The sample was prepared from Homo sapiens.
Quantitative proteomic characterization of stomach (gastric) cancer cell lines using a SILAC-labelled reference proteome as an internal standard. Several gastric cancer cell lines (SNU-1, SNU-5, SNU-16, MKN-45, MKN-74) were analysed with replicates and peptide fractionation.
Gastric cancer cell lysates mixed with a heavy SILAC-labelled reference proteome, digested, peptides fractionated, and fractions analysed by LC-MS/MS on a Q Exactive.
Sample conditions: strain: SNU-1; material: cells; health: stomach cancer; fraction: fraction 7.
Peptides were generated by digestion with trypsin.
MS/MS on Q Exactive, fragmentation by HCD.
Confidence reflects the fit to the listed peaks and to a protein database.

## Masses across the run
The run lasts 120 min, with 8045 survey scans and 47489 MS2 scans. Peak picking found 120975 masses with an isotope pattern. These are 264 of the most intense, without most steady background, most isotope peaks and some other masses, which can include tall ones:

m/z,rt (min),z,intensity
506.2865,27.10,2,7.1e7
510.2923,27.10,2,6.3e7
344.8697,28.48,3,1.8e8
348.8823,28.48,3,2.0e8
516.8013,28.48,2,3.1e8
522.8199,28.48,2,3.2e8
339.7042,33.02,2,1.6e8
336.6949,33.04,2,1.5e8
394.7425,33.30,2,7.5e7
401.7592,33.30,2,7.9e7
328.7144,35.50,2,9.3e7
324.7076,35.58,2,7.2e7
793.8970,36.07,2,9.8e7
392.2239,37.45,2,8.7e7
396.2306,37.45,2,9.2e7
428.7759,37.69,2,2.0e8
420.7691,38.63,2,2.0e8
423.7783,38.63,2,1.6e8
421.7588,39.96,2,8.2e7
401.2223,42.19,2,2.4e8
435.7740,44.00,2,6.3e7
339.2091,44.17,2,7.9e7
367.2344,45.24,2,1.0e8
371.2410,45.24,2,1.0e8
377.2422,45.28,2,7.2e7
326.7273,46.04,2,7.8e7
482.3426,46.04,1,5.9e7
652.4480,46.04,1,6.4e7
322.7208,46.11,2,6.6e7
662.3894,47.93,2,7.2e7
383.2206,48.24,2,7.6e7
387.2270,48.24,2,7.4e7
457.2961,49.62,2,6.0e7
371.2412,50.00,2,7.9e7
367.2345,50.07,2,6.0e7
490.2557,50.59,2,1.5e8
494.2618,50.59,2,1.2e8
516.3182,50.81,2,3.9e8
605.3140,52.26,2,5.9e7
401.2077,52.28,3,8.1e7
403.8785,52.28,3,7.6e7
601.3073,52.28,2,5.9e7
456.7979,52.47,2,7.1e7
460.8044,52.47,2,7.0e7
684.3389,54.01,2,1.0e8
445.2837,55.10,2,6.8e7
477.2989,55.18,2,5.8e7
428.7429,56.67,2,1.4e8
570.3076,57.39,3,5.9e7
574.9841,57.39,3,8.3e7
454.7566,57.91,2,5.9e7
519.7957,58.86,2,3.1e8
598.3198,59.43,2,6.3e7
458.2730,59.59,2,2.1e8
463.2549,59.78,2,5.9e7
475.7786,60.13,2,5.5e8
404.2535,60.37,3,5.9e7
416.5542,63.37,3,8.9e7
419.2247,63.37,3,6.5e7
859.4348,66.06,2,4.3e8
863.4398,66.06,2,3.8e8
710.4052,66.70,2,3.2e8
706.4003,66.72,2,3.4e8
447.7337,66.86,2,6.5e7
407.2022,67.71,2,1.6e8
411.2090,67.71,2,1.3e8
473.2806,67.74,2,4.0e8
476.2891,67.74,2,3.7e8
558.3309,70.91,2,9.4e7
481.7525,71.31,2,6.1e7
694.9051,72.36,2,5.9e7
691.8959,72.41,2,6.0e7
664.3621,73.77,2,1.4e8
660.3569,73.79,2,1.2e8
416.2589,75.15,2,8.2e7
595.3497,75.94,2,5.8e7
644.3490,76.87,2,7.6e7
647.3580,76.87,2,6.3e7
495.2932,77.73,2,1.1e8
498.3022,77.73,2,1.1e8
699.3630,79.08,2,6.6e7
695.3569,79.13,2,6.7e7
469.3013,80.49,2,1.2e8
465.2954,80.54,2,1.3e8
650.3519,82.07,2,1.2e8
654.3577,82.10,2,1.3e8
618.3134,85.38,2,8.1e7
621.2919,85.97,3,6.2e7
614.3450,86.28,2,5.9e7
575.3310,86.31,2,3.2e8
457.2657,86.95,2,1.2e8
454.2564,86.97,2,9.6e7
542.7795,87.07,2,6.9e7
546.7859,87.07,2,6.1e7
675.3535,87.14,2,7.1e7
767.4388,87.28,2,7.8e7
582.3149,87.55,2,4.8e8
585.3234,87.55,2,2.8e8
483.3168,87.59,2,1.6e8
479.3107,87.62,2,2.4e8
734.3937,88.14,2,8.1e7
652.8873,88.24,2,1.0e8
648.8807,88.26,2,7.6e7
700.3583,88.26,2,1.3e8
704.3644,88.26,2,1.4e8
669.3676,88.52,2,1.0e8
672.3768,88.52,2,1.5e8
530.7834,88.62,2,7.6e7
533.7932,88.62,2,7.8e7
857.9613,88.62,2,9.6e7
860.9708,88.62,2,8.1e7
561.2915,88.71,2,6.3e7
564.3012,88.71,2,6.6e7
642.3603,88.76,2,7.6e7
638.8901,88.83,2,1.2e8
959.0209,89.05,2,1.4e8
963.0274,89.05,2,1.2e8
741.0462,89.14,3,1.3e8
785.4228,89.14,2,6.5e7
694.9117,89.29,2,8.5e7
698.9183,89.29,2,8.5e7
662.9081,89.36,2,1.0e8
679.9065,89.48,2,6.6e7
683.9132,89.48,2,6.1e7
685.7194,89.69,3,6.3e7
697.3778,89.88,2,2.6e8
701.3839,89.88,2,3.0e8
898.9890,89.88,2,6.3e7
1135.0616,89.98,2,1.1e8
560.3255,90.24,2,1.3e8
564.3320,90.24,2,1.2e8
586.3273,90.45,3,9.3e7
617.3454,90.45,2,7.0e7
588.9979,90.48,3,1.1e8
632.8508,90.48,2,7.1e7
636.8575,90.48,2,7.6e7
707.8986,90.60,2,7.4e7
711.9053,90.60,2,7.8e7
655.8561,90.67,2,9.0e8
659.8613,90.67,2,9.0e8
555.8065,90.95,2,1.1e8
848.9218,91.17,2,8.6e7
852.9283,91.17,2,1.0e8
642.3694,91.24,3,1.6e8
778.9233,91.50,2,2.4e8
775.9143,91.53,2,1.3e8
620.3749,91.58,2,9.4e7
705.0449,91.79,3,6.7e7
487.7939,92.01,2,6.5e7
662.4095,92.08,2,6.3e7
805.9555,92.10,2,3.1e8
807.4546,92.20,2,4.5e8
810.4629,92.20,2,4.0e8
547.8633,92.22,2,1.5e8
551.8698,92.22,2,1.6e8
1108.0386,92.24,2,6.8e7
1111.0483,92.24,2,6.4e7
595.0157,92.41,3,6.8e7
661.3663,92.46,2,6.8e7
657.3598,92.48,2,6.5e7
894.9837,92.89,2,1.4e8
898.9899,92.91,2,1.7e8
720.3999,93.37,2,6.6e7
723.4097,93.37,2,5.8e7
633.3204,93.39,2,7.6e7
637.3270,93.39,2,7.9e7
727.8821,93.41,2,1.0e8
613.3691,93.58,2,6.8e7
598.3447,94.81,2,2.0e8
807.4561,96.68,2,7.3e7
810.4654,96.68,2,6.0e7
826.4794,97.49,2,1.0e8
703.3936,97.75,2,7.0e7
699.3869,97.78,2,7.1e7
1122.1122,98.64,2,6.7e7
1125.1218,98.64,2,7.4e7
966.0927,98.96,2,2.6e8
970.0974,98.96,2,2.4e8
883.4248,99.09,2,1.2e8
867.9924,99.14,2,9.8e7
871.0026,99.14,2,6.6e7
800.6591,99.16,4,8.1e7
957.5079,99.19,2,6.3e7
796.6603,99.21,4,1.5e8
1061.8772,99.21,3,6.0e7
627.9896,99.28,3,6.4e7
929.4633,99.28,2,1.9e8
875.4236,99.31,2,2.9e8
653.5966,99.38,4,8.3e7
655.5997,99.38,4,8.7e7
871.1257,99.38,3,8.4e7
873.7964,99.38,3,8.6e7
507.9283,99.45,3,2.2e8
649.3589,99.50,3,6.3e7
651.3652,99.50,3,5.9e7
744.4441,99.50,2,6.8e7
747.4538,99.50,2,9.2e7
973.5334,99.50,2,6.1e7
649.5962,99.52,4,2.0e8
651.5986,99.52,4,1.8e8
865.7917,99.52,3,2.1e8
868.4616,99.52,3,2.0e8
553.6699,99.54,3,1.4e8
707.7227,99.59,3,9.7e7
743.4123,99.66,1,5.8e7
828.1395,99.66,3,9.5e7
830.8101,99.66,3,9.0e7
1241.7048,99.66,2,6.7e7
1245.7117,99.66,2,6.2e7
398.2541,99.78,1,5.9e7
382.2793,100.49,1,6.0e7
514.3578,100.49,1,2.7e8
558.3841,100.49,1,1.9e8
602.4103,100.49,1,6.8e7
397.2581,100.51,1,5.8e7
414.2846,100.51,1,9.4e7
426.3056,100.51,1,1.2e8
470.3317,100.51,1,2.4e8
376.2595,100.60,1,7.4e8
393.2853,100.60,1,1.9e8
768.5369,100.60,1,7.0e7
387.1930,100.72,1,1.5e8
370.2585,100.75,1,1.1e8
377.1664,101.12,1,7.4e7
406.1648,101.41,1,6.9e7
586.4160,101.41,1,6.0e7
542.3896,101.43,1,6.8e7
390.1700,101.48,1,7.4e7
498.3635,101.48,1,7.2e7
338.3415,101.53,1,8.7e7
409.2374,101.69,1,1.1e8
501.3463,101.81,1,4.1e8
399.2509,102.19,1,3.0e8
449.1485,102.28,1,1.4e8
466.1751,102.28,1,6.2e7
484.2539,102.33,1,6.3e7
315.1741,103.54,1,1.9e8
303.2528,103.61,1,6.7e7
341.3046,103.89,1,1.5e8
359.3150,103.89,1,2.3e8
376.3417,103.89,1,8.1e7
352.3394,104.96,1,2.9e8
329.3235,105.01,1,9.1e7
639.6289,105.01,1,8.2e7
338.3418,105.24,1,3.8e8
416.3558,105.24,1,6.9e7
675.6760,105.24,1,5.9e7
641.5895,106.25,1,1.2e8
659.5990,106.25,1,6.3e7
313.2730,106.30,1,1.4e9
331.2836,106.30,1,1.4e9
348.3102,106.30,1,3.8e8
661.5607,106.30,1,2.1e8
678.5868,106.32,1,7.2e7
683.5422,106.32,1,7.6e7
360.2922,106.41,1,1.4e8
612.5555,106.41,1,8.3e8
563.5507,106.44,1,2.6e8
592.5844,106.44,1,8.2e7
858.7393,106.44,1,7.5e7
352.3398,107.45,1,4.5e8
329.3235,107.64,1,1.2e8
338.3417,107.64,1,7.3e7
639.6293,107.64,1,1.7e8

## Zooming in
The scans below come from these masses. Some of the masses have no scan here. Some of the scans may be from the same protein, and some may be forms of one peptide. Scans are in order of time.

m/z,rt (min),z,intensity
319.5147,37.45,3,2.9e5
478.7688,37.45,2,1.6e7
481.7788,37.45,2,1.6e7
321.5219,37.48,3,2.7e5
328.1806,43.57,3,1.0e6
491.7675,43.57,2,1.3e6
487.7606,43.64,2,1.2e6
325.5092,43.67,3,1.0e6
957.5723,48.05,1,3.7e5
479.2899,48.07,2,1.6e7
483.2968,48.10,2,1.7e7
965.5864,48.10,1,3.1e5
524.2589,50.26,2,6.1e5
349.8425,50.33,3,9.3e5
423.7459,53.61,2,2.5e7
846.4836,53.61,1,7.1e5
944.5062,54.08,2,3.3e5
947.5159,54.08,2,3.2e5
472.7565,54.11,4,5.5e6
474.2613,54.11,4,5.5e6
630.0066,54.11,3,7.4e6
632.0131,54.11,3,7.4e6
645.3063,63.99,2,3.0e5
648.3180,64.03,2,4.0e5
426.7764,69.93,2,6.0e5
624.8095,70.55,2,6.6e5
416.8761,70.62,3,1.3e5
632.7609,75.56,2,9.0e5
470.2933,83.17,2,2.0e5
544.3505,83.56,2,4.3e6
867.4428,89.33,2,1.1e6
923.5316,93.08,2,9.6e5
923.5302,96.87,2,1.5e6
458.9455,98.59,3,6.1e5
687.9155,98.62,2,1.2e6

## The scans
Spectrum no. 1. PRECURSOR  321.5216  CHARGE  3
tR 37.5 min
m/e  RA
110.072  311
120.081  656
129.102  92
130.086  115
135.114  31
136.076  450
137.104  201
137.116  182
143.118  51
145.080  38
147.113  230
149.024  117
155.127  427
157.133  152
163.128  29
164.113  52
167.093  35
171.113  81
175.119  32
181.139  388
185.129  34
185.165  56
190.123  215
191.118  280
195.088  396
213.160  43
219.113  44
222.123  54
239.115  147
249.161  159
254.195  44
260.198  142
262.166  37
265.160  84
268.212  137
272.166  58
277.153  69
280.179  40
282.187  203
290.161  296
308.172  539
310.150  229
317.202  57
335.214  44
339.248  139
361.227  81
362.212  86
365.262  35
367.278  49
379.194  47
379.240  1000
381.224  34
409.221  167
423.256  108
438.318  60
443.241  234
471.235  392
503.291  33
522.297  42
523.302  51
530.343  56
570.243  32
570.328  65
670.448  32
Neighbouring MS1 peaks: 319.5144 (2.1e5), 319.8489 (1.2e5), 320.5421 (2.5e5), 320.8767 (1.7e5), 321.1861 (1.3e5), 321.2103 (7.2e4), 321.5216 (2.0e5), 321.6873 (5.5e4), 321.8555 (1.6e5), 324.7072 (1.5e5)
Ions assigned: 110.072 = immonium H, 136.076 = immonium Y, 143.118 = int(GL-CO), 163.128 = y1-H2O, 164.113 = y1-NH3, 167.093 = a2, 171.113 = int(GL), 181.139 = y1, 190.123 = y3++, 195.088 = b2, 249.161 = int(LY-CO), 265.160 = y2-NH3, 277.153 = int(LY), 280.179 = a3, 282.187 = y2, 290.161 = b3-H2O, 308.172 = b3, 361.227 = y3-H2O, 362.212 = y3-NH3, 379.240 = y3, 443.241 = a4, 471.235 = b4
Proposed peptide: HGLYLPTR[+6.0201]
Match confidence: secure, 99%

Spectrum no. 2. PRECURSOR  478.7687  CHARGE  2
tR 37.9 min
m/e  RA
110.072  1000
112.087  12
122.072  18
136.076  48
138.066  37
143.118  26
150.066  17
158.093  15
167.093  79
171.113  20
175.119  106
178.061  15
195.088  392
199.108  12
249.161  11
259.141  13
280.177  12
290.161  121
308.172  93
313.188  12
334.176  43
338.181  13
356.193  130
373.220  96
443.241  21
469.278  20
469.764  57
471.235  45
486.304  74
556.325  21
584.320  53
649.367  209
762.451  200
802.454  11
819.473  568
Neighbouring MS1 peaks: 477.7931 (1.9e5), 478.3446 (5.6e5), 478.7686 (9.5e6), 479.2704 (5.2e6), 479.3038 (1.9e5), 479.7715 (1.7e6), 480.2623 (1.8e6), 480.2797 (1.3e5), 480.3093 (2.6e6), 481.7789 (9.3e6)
Against scan 1, the neutral mass is about 6.02 Da lighter. The peaks in common include that scan's b2, b3 and b4. Moved by the same mass: that scan's y1 to 175.119, y3 to 373.220.
Ions assigned: 110.072 = immonium H, 112.087 = immonium R-NH3, 136.076 = immonium Y, 143.118 = int(GL-CO), 158.093 = y1-NH3, 167.093 = a2, 171.113 = int(GL), 175.119 = y1, 195.088 = b2, 199.108 = int(PT), 259.141 = y2-NH3, 280.177 = a3, 290.161 = b3-H2O, 308.172 = b3, 334.176 = int(GLY), 356.193 = y3-NH3, 373.220 = y3, 443.241 = a4, 469.278 = y4-NH3, 469.764 = precursor-H2O++, 471.235 = b4, 486.304 = y4, 556.325 = a5, 584.320 = b5, 649.367 = y5, 762.451 = y6, 802.454 = y7-NH3, 819.473 = y7
Proposed peptide: HGLYLPTR
Match confidence: secure, 99%

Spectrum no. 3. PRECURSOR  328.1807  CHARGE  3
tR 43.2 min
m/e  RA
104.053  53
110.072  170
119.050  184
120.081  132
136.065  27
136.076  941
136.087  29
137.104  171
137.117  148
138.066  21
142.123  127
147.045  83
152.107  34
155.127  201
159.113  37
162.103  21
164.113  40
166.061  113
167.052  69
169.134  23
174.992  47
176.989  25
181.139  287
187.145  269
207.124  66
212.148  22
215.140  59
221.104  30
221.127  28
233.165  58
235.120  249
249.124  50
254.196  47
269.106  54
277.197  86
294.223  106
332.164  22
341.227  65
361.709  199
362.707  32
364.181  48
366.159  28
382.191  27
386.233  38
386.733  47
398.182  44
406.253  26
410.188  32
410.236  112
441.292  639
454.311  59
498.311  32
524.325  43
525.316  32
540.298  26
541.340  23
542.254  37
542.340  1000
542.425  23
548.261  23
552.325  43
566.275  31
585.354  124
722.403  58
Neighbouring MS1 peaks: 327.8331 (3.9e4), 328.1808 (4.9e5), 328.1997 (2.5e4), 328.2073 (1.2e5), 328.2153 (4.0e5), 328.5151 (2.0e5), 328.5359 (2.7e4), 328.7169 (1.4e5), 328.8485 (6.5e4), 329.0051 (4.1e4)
Ions assigned: 104.053 = immonium M, 110.072 = immonium H, 136.076 = immonium Y, 137.117 = y1-H2O, 155.127 = y1, 254.196 = y2, 332.164 = int(MLS), 341.227 = y3, 361.709 = y6++, 366.159 = int(PHM), 382.191 = int(HML), 398.182 = b3, 410.236 = y7++, 454.311 = y4, 566.275 = int(PHMLS), 585.354 = y5
Proposed peptide: YPHMLSVK[+8.0142]
Match confidence: secure, 99%

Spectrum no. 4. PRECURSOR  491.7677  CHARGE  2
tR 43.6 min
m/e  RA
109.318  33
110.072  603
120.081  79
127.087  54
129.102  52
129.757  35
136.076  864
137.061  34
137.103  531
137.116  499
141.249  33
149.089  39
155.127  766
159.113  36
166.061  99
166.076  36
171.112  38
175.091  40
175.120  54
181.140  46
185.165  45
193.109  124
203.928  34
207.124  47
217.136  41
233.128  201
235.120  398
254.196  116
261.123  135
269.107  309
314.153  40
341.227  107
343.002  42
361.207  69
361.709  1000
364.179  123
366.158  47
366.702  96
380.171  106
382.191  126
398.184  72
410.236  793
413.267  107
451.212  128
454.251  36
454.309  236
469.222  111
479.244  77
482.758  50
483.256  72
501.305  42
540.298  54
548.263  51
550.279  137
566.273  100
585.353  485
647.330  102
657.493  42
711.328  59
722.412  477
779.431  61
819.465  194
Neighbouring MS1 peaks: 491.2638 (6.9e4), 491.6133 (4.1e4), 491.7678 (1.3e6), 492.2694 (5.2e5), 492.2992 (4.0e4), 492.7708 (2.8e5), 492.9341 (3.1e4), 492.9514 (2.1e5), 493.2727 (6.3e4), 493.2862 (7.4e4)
Same neutral mass as scan 3, at another charge and at about the same time. The peaks in common include that scan's b3, y1, y2, y3, y4, y5, y6++ and y7++.
Ions assigned: 110.072 = immonium H, 136.076 = immonium Y, 137.116 = y1-H2O, 155.127 = y1, 207.124 = int(PH-CO), 233.128 = a2, 235.120 = int(PH), 254.196 = y2, 261.123 = b2, 269.107 = int(HM), 341.227 = y3, 361.709 = y6++, 366.158 = int(PHM), 380.171 = b3-H2O, 382.191 = int(HML), 398.184 = b3, 410.236 = y7++, 454.309 = y4, 469.222 = int(HMLS), 479.244 = int(PHML), 482.758 = precursor-H2O++, 483.256 = precursor-NH3++, 566.273 = int(PHMLS), 585.353 = y5, 711.328 = b6-H2O, 722.412 = y6, 819.465 = y7
Proposed peptide: YPHMLSVK[+8.0142]
Match confidence: secure, 99%

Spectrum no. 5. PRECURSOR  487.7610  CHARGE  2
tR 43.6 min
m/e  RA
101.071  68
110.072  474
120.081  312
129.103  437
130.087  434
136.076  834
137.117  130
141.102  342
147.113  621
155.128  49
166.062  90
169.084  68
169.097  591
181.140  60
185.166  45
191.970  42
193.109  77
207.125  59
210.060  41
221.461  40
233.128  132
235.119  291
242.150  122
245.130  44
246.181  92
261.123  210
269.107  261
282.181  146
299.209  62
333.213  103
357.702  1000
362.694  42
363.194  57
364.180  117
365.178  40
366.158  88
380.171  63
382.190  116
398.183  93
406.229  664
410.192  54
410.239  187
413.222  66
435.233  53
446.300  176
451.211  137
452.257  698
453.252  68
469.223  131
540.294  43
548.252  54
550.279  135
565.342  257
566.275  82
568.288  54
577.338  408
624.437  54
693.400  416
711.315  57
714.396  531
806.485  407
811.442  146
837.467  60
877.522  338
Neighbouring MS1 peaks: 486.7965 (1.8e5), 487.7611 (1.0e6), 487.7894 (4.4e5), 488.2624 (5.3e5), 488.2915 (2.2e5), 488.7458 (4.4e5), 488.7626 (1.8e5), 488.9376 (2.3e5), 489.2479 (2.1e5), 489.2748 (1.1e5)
Against scan 3, this peptide measures about 8.01 Da lighter. The peaks in common include that scan's b3. Shifted by that mass: that scan's y1 to 147.113, y2 to 246.181, y3 to 333.213, y4 to 446.300, y5 to 577.338.
Ions assigned: 110.072 = immonium H, 129.103 = y1-H2O, 130.087 = y1-NH3, 136.076 = immonium Y, 147.113 = y1, 207.125 = int(PH-CO), 233.128 = a2, 235.119 = int(PH), 245.130 = int(ML), 246.181 = y2, 261.123 = b2, 269.107 = int(HM), 333.213 = y3, 357.702 = y6++, 365.178 = b6++, 366.158 = int(PHM), 380.171 = b3-H2O, 382.190 = int(HML), 398.183 = b3, 406.229 = y7++, 446.300 = y4, 469.223 = int(HMLS), 566.275 = int(PHMLS), 577.338 = y5, 714.396 = y6, 811.442 = y7
Proposed peptide: YPHMLSVK
Match confidence: secure, 99%

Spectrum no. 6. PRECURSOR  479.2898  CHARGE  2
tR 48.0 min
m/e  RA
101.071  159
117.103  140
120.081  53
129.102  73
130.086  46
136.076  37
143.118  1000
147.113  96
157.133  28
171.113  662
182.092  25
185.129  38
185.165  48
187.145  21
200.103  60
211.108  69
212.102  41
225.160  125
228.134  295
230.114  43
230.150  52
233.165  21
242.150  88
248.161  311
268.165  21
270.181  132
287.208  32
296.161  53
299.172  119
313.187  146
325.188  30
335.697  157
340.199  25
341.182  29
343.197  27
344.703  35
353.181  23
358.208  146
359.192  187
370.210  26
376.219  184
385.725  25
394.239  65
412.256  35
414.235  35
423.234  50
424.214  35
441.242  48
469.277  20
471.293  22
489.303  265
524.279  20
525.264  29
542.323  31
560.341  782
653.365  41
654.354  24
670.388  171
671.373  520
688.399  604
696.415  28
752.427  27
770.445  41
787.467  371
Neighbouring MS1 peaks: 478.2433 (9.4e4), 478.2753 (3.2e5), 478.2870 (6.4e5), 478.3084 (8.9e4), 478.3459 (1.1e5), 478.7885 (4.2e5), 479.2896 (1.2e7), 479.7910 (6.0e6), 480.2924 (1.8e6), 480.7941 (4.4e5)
Ions assigned: 101.071 = immonium Q, 129.102 = y1-H2O, 130.086 = y1-NH3, 143.118 = a2, 147.113 = y1, 157.133 = int(AL-CO), 171.113 = b2, 185.129 = int(AL), 200.103 = int(QA), 212.102 = int(QT-H2O), 228.134 = int(VQ), 230.114 = int(QT), 230.150 = y2-H2O, 242.150 = int(LQ), 248.161 = y2, 270.181 = b3, 299.172 = int(VQA), 313.187 = int(QAL), 325.188 = int(LQT-H2O), 335.697 = y6-H2O++, 343.197 = int(LQT), 344.703 = y6++, 358.208 = y3-H2O, 359.192 = y3-NH3, 376.219 = y3, 385.725 = y7-NH3++, 394.239 = y7++, 412.256 = int(LVQA), 414.235 = int(ALQT), 469.277 = b5, 471.293 = y4-H2O, 489.303 = y4, 560.341 = y5, 670.388 = y6-H2O, 671.373 = y6-NH3, 688.399 = y6, 770.445 = y7-NH3, 787.467 = y7
Proposed peptide: GLVQALQTK
Match confidence: secure, 99%

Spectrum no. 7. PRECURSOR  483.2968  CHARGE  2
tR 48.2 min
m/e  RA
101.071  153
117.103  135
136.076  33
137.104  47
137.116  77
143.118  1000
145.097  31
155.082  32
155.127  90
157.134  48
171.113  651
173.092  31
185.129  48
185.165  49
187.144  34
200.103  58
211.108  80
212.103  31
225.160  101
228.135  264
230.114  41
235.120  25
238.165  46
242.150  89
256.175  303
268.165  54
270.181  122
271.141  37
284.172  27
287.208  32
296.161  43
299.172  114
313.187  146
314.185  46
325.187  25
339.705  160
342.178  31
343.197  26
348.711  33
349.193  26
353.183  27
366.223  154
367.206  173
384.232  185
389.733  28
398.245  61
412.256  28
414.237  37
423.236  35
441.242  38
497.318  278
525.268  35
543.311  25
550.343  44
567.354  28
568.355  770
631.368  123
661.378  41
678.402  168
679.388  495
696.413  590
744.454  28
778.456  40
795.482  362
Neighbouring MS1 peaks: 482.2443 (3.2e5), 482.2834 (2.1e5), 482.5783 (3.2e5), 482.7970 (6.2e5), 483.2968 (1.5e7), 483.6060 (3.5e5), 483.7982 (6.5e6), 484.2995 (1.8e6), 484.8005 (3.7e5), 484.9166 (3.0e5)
Against scan 6, this peptide measures about 8.01 Da heavier. Shared peaks include scan 6's b2 and b3. Moved by the same mass: scan 6's y1 to 155.127, y2 to 256.175, y3 to 384.232, y4 to 497.318, y5 to 568.355.
Ions assigned: 101.071 = immonium Q, 137.116 = y1-H2O, 143.118 = a2, 155.127 = y1, 157.134 = int(AL-CO), 171.113 = b2, 185.129 = int(AL), 200.103 = int(QA), 212.103 = int(QT-H2O), 228.135 = int(VQ), 230.114 = int(QT), 238.165 = y2-H2O, 242.150 = int(LQ), 256.175 = y2, 270.181 = b3, 299.172 = int(VQA), 313.187 = int(QAL), 325.187 = int(LQT-H2O), 339.705 = y6-H2O++, 343.197 = int(LQT), 348.711 = y6++, 366.223 = y3-H2O, 367.206 = y3-NH3, 384.232 = y3, 389.733 = y7-NH3++, 412.256 = int(LVQA), 414.237 = int(ALQT), 441.242 = int(QALQ), 497.318 = y4, 550.343 = y5-H2O, 568.355 = y5, 678.402 = y6-H2O, 679.388 = y6-NH3, 696.413 = y6, 778.456 = y7-NH3, 795.482 = y7
Proposed peptide: GLVQALQTK[+8.0142]
Match confidence: secure, 99%

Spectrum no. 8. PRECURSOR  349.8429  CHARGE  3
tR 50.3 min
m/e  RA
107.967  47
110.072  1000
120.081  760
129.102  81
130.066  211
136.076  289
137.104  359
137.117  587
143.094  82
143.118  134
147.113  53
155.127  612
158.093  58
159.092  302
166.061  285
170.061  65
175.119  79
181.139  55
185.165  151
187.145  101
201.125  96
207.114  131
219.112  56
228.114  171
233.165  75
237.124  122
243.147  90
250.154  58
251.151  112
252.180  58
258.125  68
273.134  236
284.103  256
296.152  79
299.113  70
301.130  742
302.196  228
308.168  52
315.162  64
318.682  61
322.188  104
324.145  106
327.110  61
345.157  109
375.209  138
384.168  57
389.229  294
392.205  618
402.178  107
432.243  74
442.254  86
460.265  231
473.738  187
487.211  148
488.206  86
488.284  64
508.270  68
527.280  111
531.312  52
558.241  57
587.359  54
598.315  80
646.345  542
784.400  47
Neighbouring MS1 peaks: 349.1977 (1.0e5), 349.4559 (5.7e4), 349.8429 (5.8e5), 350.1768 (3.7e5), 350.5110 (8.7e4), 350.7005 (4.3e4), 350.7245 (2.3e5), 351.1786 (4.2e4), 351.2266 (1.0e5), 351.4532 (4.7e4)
Ions assigned: 110.072 = immonium H, 120.081 = immonium F, 136.076 = immonium Y, 137.117 = y1-H2O, 155.127 = y1, 159.092 = immonium W, 237.124 = a2, 258.125 = int(WA), 273.134 = int(YH-CO), 296.152 = int(HW-CO), 301.130 = int(YH), 302.196 = y2, 315.162 = y5-NH3++, 324.145 = int(HW), 345.157 = int(WAS), 384.168 = b3-H2O, 389.229 = y3, 392.205 = y6++, 402.178 = b3, 442.254 = y4-H2O, 460.265 = y4, 473.738 = y7++, 487.211 = int(YHW), 646.345 = y5
Proposed peptide: TYHWASFK[+8.0142]
Match confidence: secure, 99%

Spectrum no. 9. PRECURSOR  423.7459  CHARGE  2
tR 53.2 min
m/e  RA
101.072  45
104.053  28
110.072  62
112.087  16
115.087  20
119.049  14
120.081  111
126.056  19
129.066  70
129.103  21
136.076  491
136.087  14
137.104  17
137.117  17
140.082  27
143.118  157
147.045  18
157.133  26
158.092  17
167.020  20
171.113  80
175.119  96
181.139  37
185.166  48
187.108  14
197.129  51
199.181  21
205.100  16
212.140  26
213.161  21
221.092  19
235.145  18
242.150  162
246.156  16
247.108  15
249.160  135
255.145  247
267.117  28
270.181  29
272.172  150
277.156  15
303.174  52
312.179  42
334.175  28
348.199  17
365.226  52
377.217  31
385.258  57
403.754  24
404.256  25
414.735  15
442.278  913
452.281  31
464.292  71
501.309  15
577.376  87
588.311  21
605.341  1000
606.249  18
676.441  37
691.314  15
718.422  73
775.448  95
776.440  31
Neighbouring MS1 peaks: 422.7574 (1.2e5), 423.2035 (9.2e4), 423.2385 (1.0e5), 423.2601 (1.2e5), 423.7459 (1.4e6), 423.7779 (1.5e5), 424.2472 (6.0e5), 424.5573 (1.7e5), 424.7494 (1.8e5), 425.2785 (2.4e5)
Ions assigned: 101.072 = a2, 112.087 = immonium R-NH3, 129.066 = b2, 136.076 = immonium Y, 143.118 = int(GL-CO), 158.092 = y1-NH3, 171.113 = int(GL), 175.119 = y1, 221.092 = int(YG), 242.150 = b3, 249.160 = int(LY-CO), 255.145 = y2-NH3, 272.172 = y2, 277.156 = int(LY), 303.174 = y5++, 334.175 = int(GLY), 385.258 = y3, 442.278 = y4, 588.311 = y5-NH3, 605.341 = y5, 718.422 = y6, 775.448 = y7
Proposed peptide: AGLYGLPR
Match confidence: secure, 99%

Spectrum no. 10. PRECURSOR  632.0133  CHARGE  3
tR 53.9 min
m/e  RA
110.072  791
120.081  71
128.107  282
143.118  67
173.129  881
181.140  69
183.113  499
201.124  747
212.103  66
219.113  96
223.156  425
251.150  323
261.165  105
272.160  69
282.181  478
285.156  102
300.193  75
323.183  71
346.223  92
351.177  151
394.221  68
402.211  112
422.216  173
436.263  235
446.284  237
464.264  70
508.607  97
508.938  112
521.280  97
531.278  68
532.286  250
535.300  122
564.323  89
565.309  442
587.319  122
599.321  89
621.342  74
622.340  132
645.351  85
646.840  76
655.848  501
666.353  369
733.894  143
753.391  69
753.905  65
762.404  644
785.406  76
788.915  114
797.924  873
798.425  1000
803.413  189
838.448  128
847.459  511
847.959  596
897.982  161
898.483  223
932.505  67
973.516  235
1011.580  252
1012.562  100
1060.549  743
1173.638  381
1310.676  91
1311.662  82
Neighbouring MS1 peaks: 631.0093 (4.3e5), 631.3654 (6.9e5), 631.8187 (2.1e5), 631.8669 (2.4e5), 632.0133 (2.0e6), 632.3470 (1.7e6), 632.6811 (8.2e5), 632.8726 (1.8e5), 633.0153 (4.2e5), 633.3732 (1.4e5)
Ions assigned: 110.072 = immonium H, 173.129 = a2, 181.140 = y1, 183.113 = b2-H2O, 201.124 = b2, 223.156 = int(HI-CO), 251.150 = int(HI), 261.165 = y2-NH3, 272.160 = int(TVA), 282.181 = b3-H2O, 285.156 = int(VAGG), 300.193 = b3, 351.177 = int(GGVH), 402.211 = y7++, 436.263 = y4, 532.286 = y16+++, 565.309 = y5, 587.319 = y11++, 646.840 = y12-H2O++, 655.848 = y12++, 666.353 = y6, 733.894 = y14++, 753.391 = y15-H2O++, 762.404 = y15++, 785.406 = y7-H2O, 788.915 = y16-H2O++, 797.924 = y16++, 798.425 = y16++ iso1, 803.413 = y7, 838.448 = y17-H2O++, 847.459 = y17++, 847.959 = y17++ iso1, 897.982 = y18++, 898.483 = y8-H2O, 973.516 = y9, 1060.549 = y10, 1173.638 = y11
Proposed peptide: VTVAGGVHISGLHTESAPR[+6.0201]
Match confidence: secure, 99%

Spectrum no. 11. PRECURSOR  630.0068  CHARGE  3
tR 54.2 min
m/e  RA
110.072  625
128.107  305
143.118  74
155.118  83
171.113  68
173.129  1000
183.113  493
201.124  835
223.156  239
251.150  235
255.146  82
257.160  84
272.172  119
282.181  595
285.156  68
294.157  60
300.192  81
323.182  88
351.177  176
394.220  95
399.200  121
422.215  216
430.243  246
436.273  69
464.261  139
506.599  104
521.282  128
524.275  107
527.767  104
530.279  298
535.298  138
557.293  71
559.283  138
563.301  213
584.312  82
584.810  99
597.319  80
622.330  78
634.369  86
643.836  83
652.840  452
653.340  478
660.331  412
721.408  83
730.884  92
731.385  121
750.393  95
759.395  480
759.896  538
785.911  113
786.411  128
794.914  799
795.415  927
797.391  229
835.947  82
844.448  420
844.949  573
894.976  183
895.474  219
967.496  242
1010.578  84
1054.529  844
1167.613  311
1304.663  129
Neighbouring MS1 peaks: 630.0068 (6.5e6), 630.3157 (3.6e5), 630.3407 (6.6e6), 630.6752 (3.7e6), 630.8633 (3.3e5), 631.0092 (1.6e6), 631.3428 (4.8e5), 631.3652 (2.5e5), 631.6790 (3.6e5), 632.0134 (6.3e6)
Compared with scan 10, this peptide measures about 6.02 Da lighter. Shared peaks include scan 10's b2 and b3. Moved by the same mass, divided by the ion's charge: scan 10's y4 to 430.243, y5 to 559.283, y6 to 660.331, y7 to 797.391, y7++ to 399.200.
Ions assigned: 110.072 = immonium H, 143.118 = int(VA-CO), 171.113 = int(VA), 173.129 = a2, 183.113 = b2-H2O, 201.124 = b2, 223.156 = int(HI-CO), 251.150 = int(HI), 255.146 = y2-NH3, 272.172 = y2, 282.181 = b3-H2O, 285.156 = int(VAGG), 294.157 = int(GVH), 300.192 = b3, 351.177 = int(GGVH), 399.200 = y7++, 430.243 = y4, 527.767 = y10++, 530.279 = y16+++, 559.283 = y5, 563.301 = y17+++, 584.312 = y11++, 584.810 = y11++ iso1, 643.836 = y12-H2O++, 652.840 = y12++, 653.340 = y12++ iso1, 660.331 = y6, 730.884 = y14++, 731.385 = y14++ iso1, 750.393 = y15-H2O++, 759.395 = y15++, 759.896 = y15++ iso1, 785.911 = y16-H2O++, 786.411 = y16-H2O++ iso1, 794.914 = y16++, 795.415 = y16++ iso1, 797.391 = y7, 844.448 = y17++, 844.949 = y17++ iso1, 894.976 = y18++, 895.474 = y18++ iso1, 967.496 = y9, 1054.529 = y10, 1167.613 = y11, 1304.663 = y12
Proposed peptide: VTVAGGVHISGLHTESAPR
Match confidence: secure, 99%

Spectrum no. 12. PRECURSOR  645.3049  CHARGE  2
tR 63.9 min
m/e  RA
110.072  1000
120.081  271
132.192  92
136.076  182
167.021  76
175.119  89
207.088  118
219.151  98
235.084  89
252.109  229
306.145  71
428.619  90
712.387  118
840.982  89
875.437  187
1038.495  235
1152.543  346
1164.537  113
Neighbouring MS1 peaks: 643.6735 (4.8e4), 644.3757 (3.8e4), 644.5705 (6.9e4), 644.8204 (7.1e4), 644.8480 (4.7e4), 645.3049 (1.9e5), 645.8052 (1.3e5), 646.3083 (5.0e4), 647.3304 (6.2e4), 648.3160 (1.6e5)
Ions assigned: 110.072 = immonium H, 120.081 = immonium F, 136.076 = immonium Y, 175.119 = y1, 235.084 = b2-NH3, 252.109 = b2, 875.437 = y6, 1038.495 = y7, 1152.543 = y8
Proposed peptide: HNYYFINYR
Match confidence: secure, 99%

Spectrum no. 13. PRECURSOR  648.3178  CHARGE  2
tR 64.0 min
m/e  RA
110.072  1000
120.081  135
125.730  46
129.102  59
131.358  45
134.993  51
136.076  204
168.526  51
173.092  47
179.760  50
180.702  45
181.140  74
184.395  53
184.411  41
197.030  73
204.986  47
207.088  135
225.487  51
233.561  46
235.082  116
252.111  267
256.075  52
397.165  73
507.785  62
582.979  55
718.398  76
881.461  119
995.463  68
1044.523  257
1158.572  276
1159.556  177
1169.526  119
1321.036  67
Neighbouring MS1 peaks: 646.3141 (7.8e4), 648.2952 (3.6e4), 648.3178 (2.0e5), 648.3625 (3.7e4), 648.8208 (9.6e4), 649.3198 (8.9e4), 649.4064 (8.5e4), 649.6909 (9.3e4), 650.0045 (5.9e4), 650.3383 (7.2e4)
Compared with scan 12, the neutral mass is about 6.03 Da heavier. The peaks in common include that scan's b2. Moved by the same mass: scan 12's y1 to 181.140, y6 to 881.461, y7 to 1044.523, y8 to 1158.572.
Ions assigned: 110.072 = immonium H, 120.081 = immonium F, 136.076 = immonium Y, 181.140 = y1, 235.082 = b2-NH3, 252.111 = b2, 397.165 = b3-H2O, 718.398 = y5, 881.461 = y6, 1044.523 = y7, 1158.572 = y8
Proposed peptide: HNYYFINYR[+6.0201]
Match confidence: secure, 99%

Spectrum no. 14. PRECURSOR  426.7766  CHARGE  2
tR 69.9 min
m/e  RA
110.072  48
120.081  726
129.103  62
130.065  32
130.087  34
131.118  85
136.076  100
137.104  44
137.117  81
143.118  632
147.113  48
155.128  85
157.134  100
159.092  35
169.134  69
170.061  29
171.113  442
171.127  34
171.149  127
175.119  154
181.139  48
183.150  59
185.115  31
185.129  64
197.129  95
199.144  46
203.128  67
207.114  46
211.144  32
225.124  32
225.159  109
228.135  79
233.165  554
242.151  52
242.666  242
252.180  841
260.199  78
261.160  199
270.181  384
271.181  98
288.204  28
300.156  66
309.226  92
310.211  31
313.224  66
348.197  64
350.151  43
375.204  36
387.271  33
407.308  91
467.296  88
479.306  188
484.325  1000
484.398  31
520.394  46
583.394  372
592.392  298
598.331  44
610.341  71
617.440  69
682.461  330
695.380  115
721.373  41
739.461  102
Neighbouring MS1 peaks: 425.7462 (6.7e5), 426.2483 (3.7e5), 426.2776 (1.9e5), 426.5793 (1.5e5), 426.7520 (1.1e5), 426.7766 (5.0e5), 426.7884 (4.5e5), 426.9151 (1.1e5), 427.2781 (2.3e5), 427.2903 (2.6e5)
Ions assigned: 120.081 = immonium F, 137.117 = y1-H2O, 155.128 = y1, 228.135 = int(IGG), 233.165 = a2, 252.180 = y2, 261.160 = b2, 375.204 = int(FIGG), 479.306 = y5, 592.392 = y6, 739.461 = y7
Proposed peptide: LFIGGIPK[+8.0142]
Match confidence: secure, 99%

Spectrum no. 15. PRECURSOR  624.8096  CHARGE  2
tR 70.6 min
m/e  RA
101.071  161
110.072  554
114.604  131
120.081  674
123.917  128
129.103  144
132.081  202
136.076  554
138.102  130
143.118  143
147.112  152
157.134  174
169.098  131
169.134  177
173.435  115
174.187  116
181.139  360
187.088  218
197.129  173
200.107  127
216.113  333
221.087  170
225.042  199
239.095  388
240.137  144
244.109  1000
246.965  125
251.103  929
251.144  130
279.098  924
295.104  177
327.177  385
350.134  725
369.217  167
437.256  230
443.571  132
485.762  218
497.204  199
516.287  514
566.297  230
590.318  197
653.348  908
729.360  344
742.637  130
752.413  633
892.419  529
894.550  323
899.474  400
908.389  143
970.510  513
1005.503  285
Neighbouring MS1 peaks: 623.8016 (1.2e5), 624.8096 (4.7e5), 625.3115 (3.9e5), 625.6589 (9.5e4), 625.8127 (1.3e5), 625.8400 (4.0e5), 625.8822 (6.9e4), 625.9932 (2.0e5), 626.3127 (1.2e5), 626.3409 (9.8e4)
Ions assigned: 110.072 = immonium H, 120.081 = immonium F, 136.076 = immonium Y, 181.139 = y1, 251.103 = a2, 251.144 = y2-NH3, 279.098 = b2, 327.177 = y5++, 350.134 = b3, 369.217 = y3, 485.762 = y8++, 497.204 = b4, 516.287 = y4, 653.348 = y5, 752.413 = y6, 899.474 = y7, 970.510 = y8
Proposed peptide: DYAFVHFTSR[+6.0201]
Match confidence: secure, 99%

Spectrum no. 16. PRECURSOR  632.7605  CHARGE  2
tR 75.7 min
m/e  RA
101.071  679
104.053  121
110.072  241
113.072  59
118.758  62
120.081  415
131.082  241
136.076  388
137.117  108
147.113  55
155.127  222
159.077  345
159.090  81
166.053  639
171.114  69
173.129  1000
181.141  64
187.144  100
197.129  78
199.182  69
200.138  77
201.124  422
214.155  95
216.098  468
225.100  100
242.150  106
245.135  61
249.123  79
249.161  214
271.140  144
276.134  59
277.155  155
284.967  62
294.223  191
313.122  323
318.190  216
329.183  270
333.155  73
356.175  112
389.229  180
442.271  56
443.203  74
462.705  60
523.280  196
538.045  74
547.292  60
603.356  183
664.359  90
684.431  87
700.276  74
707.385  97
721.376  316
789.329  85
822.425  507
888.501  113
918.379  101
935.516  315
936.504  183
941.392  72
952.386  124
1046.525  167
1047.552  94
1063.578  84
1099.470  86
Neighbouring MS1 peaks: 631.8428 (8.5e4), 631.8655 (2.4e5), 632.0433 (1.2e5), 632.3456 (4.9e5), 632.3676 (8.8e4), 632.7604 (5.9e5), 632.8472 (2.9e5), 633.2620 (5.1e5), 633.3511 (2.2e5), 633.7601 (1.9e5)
Ions assigned: 104.053 = immonium M, 110.072 = immonium H, 120.081 = immonium F, 131.082 = a2, 136.076 = immonium Y, 159.077 = b2, 166.053 = y1, 216.098 = b3, 249.123 = y2-CH4SO, 313.122 = y2, 356.175 = int(AFH), 443.203 = int(AFHS), 700.276 = y5, 789.329 = b8, 918.379 = y7, 1099.470 = b10
Proposed peptide: TGGMAFHSYFM[+15.9949]
Match confidence: secure, 99%

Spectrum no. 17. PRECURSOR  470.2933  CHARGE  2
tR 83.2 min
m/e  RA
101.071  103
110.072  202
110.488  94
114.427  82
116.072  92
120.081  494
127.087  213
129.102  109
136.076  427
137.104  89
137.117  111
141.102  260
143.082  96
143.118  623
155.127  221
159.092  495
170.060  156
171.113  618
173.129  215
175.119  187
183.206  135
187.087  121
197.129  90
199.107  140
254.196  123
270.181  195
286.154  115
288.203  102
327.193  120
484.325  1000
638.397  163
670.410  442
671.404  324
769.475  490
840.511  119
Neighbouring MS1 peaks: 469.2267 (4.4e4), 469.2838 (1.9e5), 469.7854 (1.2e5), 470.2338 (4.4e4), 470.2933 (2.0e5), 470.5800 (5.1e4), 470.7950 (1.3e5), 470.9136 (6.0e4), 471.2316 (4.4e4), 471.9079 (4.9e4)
Ions assigned: 143.118 = a2, 159.092 = immonium W, 171.113 = b2, 175.119 = y1, 197.129 = int(PV), 270.181 = b3, 286.154 = int(VW), 288.203 = y2, 327.193 = y5-NH3++, 484.325 = y4, 670.410 = y5, 769.475 = y6, 840.511 = y7
Proposed peptide: VAVWPVLR
Match confidence: secure, 99%

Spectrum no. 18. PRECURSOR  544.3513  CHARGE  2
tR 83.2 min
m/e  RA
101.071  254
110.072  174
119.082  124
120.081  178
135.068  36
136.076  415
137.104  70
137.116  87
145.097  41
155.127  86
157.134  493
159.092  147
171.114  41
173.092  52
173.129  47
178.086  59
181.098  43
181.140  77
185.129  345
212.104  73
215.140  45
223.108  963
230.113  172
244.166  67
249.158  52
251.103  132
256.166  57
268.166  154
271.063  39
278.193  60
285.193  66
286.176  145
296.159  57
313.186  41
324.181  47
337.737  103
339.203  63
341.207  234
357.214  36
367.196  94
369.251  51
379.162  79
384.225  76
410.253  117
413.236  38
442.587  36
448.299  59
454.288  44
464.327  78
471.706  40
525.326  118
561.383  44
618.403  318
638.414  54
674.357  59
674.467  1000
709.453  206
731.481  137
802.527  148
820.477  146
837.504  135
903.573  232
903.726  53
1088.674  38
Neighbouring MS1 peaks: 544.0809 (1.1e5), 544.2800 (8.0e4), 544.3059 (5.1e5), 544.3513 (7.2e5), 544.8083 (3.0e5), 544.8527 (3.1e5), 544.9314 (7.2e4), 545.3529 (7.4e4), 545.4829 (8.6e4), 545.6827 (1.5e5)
Ions assigned: 157.134 = a2, 181.140 = y1, 185.129 = b2, 268.166 = b3-H2O, 278.193 = y2, 286.176 = b3, 339.203 = b4-H2O, 357.214 = b4, 448.299 = y4, 561.383 = y5, 618.403 = y6, 802.527 = y8, 903.573 = y9
Proposed peptide: ALTALGLAVPR[+6.0201]
Match confidence: secure, 99%

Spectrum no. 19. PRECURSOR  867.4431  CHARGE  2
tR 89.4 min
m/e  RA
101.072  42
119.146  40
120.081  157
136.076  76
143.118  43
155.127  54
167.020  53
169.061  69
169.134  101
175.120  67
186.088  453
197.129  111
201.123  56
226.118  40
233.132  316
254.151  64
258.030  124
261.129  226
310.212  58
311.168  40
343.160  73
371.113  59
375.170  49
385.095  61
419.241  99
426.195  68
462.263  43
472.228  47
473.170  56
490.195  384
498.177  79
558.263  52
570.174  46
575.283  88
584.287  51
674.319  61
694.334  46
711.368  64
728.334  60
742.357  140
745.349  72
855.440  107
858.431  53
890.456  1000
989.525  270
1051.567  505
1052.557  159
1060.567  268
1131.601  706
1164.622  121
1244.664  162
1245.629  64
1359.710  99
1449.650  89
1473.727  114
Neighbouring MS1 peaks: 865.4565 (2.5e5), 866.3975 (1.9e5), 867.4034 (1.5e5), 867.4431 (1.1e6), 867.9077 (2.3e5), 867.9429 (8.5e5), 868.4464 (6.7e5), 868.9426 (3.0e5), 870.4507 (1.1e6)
Ions assigned: 120.081 = immonium F, 175.120 = y1, 197.129 = b2-CH4SO, 233.132 = a2, 261.129 = b2, 343.160 = int(LND), 375.170 = b3, 419.241 = y3, 473.170 = b4-NH3, 490.195 = b4, 674.319 = b6, 728.334 = b7-NH3, 745.349 = b7, 858.431 = precursor-H2O++, 890.456 = y8, 989.525 = y9, 1060.567 = y10, 1131.601 = y11, 1359.710 = y13
Proposed peptide: M[+15.9949]LNDIAAVPATAMPFR
Match confidence: secure, 99%

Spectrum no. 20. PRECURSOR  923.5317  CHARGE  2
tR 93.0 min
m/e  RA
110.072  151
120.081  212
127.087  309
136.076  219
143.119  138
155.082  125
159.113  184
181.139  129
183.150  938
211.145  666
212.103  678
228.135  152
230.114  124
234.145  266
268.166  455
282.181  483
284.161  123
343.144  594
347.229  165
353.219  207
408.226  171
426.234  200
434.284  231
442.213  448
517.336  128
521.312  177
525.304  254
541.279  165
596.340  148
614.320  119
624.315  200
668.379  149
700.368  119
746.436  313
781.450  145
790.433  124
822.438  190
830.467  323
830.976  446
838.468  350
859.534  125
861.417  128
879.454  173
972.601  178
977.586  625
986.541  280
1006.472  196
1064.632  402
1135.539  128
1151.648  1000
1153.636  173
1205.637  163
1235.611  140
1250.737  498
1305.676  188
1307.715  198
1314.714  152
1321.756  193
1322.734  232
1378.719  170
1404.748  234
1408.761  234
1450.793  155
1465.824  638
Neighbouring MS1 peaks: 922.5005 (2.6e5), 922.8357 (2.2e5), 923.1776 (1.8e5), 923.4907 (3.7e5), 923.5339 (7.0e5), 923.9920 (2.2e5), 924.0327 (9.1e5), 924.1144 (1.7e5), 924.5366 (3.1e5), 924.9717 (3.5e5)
Ions assigned: 120.081 = immonium F, 143.119 = a2, 181.139 = y1, 268.166 = b3, 284.161 = int(SPV), 426.234 = int(PLGSA), 434.284 = y4, 521.312 = y5, 525.304 = b6, 596.340 = b7, 668.379 = y6, 781.450 = y16-NH3++, 838.468 = y17++, 977.586 = y9, 1064.632 = y10, 1151.648 = y11, 1250.737 = y12, 1307.715 = b14-H2O, 1321.756 = y13, 1408.761 = y14, 1465.824 = y15
Proposed peptide: GLPLGSAVSSPVLFSPVGR[+6.0201]
Match confidence: secure, 99%

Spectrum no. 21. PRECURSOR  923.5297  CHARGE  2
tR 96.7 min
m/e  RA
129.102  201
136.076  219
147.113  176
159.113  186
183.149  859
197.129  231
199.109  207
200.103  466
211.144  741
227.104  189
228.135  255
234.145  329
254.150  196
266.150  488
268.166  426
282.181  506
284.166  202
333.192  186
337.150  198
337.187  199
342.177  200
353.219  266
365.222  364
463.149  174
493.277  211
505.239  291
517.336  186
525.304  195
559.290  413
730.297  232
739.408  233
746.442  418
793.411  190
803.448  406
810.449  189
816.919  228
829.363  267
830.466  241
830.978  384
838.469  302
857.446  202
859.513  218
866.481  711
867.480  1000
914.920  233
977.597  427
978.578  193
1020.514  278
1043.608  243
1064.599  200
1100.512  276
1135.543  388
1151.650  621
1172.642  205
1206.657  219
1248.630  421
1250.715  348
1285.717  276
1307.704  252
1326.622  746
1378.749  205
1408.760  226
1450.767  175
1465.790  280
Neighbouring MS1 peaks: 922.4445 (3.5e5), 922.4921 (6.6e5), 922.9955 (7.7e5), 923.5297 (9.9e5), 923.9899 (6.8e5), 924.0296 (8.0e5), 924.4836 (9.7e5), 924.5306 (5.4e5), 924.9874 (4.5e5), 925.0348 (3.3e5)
Same precursor as scan 20, but 4 min later. Recurring here: scan 20's b3, b6, y9, y11, y12 and y17++.
Ions assigned: 268.166 = b3, 525.304 = b6, 838.469 = y17++, 977.597 = y9, 1064.599 = y10, 1151.650 = y11, 1250.715 = y12, 1465.790 = y15
Proposed peptide: GLPLGSAVSSPVLFSPVGR[+6.0201]
Match confidence: probable, 85%
Alternatives: SVPLAATSM[+15.9949]LITQGLISK (outside chance, 10%)
More than one peptide fits the precursor and some of the fragments.

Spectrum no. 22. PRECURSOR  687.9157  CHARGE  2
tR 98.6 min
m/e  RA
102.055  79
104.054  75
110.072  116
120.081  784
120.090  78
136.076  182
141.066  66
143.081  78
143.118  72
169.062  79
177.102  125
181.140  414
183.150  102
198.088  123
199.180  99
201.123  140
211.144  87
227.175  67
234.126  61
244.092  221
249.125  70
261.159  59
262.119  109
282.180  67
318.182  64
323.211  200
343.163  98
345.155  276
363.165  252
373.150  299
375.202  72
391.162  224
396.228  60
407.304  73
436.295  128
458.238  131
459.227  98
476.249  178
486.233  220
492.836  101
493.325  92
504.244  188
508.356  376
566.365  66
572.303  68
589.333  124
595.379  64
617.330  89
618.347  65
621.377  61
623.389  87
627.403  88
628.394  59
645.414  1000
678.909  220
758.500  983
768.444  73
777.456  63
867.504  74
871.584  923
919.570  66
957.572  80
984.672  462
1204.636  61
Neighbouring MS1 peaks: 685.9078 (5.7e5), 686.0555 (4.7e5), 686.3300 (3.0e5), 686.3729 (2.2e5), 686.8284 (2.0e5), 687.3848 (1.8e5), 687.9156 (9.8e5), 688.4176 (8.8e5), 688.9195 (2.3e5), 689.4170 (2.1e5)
Ions assigned: 102.055 = a1, 110.072 = immonium H, 120.081 = immonium F, 169.062 = b2-H2O, 181.140 = y1, 199.180 = int(LL-CO), 227.175 = int(LL), 244.092 = b3, 261.159 = int(FL), 262.119 = int(GGF), 318.182 = int(GFL), 363.165 = a4, 373.150 = b4-H2O, 375.202 = int(GGFL), 391.162 = b4, 407.304 = y3, 436.295 = y7++, 476.249 = a5, 486.233 = b5-H2O, 492.836 = y8++, 504.244 = b5, 508.356 = y4, 566.365 = y9++, 589.333 = a6, 617.330 = b6, 623.389 = y11++, 627.403 = y5-H2O, 628.394 = y5-NH3, 645.414 = y5, 678.909 = precursor-H2O++, 758.500 = y6, 871.584 = y7, 984.672 = y8
Proposed peptide: EGGFLLLHTLLR[+6.0201]
Match confidence: secure, 99%

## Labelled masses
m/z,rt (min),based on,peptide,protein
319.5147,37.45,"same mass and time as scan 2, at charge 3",HGLYLPTR,FASN
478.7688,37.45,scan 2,HGLYLPTR,FASN
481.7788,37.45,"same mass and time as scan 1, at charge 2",HGLYLPTR[+6.0201],FASN
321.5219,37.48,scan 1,HGLYLPTR[+6.0201],FASN
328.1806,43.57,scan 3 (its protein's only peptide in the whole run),YPHMLSVK[+8.0142],LSM2 (rests on one peptide)
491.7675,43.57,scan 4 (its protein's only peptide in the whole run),YPHMLSVK[+8.0142],LSM2 (rests on one peptide)
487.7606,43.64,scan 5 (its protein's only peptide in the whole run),YPHMLSVK,LSM2 (rests on one peptide)
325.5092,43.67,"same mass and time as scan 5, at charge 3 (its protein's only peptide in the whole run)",YPHMLSVK,LSM2 (rests on one peptide)
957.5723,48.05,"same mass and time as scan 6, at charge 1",GLVQALQTK,FASN
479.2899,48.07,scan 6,GLVQALQTK,FASN
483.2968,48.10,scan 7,GLVQALQTK[+8.0142],FASN
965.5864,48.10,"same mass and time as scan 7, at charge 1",GLVQALQTK[+8.0142],FASN
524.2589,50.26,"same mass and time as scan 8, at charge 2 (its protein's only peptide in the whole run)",TYHWASFK[+8.0142],PTDSS1 (rests on one peptide)
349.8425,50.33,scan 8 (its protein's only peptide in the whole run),TYHWASFK[+8.0142],PTDSS1 (rests on one peptide)
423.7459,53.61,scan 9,AGLYGLPR,FASN
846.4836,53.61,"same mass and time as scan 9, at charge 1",AGLYGLPR,FASN
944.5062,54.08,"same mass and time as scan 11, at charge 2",VTVAGGVHISGLHTESAPR,FASN
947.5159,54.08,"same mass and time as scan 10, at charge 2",VTVAGGVHISGLHTESAPR[+6.0201],FASN
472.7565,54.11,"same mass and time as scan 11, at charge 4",VTVAGGVHISGLHTESAPR,FASN
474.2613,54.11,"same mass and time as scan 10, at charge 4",VTVAGGVHISGLHTESAPR[+6.0201],FASN
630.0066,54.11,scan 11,VTVAGGVHISGLHTESAPR,FASN
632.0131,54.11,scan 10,VTVAGGVHISGLHTESAPR[+6.0201],FASN
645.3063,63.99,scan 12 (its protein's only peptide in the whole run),HNYYFINYR,GTF2E1 (rests on one peptide)
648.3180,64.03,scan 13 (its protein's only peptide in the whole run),HNYYFINYR[+6.0201],GTF2E1 (rests on one peptide)
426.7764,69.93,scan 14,LFIGGIPK[+8.0142],RBM47
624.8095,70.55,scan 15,DYAFVHFTSR[+6.0201],RBM47
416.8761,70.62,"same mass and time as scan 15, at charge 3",DYAFVHFTSR[+6.0201],RBM47
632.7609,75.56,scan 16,TGGMAFHSYFM[+15.9949],FASN
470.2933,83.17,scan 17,VAVWPVLR,AFG2B
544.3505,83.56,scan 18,ALTALGLAVPR[+6.0201],AFG2B
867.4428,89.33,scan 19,M[+15.9949]LNDIAAVPATAMPFR,FASN
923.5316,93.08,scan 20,GLPLGSAVSSPVLFSPVGR[+6.0201],NUP133
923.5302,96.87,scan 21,GLPLGSAVSSPVLFSPVGR[+6.0201],NUP133
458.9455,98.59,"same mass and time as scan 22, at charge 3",EGGFLLLHTLLR[+6.0201],FASN
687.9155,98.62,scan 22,EGGFLLLHTLLR[+6.0201],FASN

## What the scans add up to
- Scans 1, 2, 6, 7, 9, 10, 11, 16, 19 and 22: 7 peptides of Fatty acid synthase (FASN, P49327). These scans cover residues 42-49, 453-468, 677-687, 1044-1051, 1086-1104, 1143-1151 and 1338-1349 of its 2511 residues.
- Scans 14 and 15: 2 peptides of RNA-binding protein 47 (RBM47, A0AV96). These scans cover residues 153-160 and 282-291 of its 593 residues.
- Scans 17 and 18: 2 peptides of ATPase family gene 2 protein homolog B (AFG2B, Q9BVQ7). These scans cover residues 110-117 and 225-235 of its 753 residues.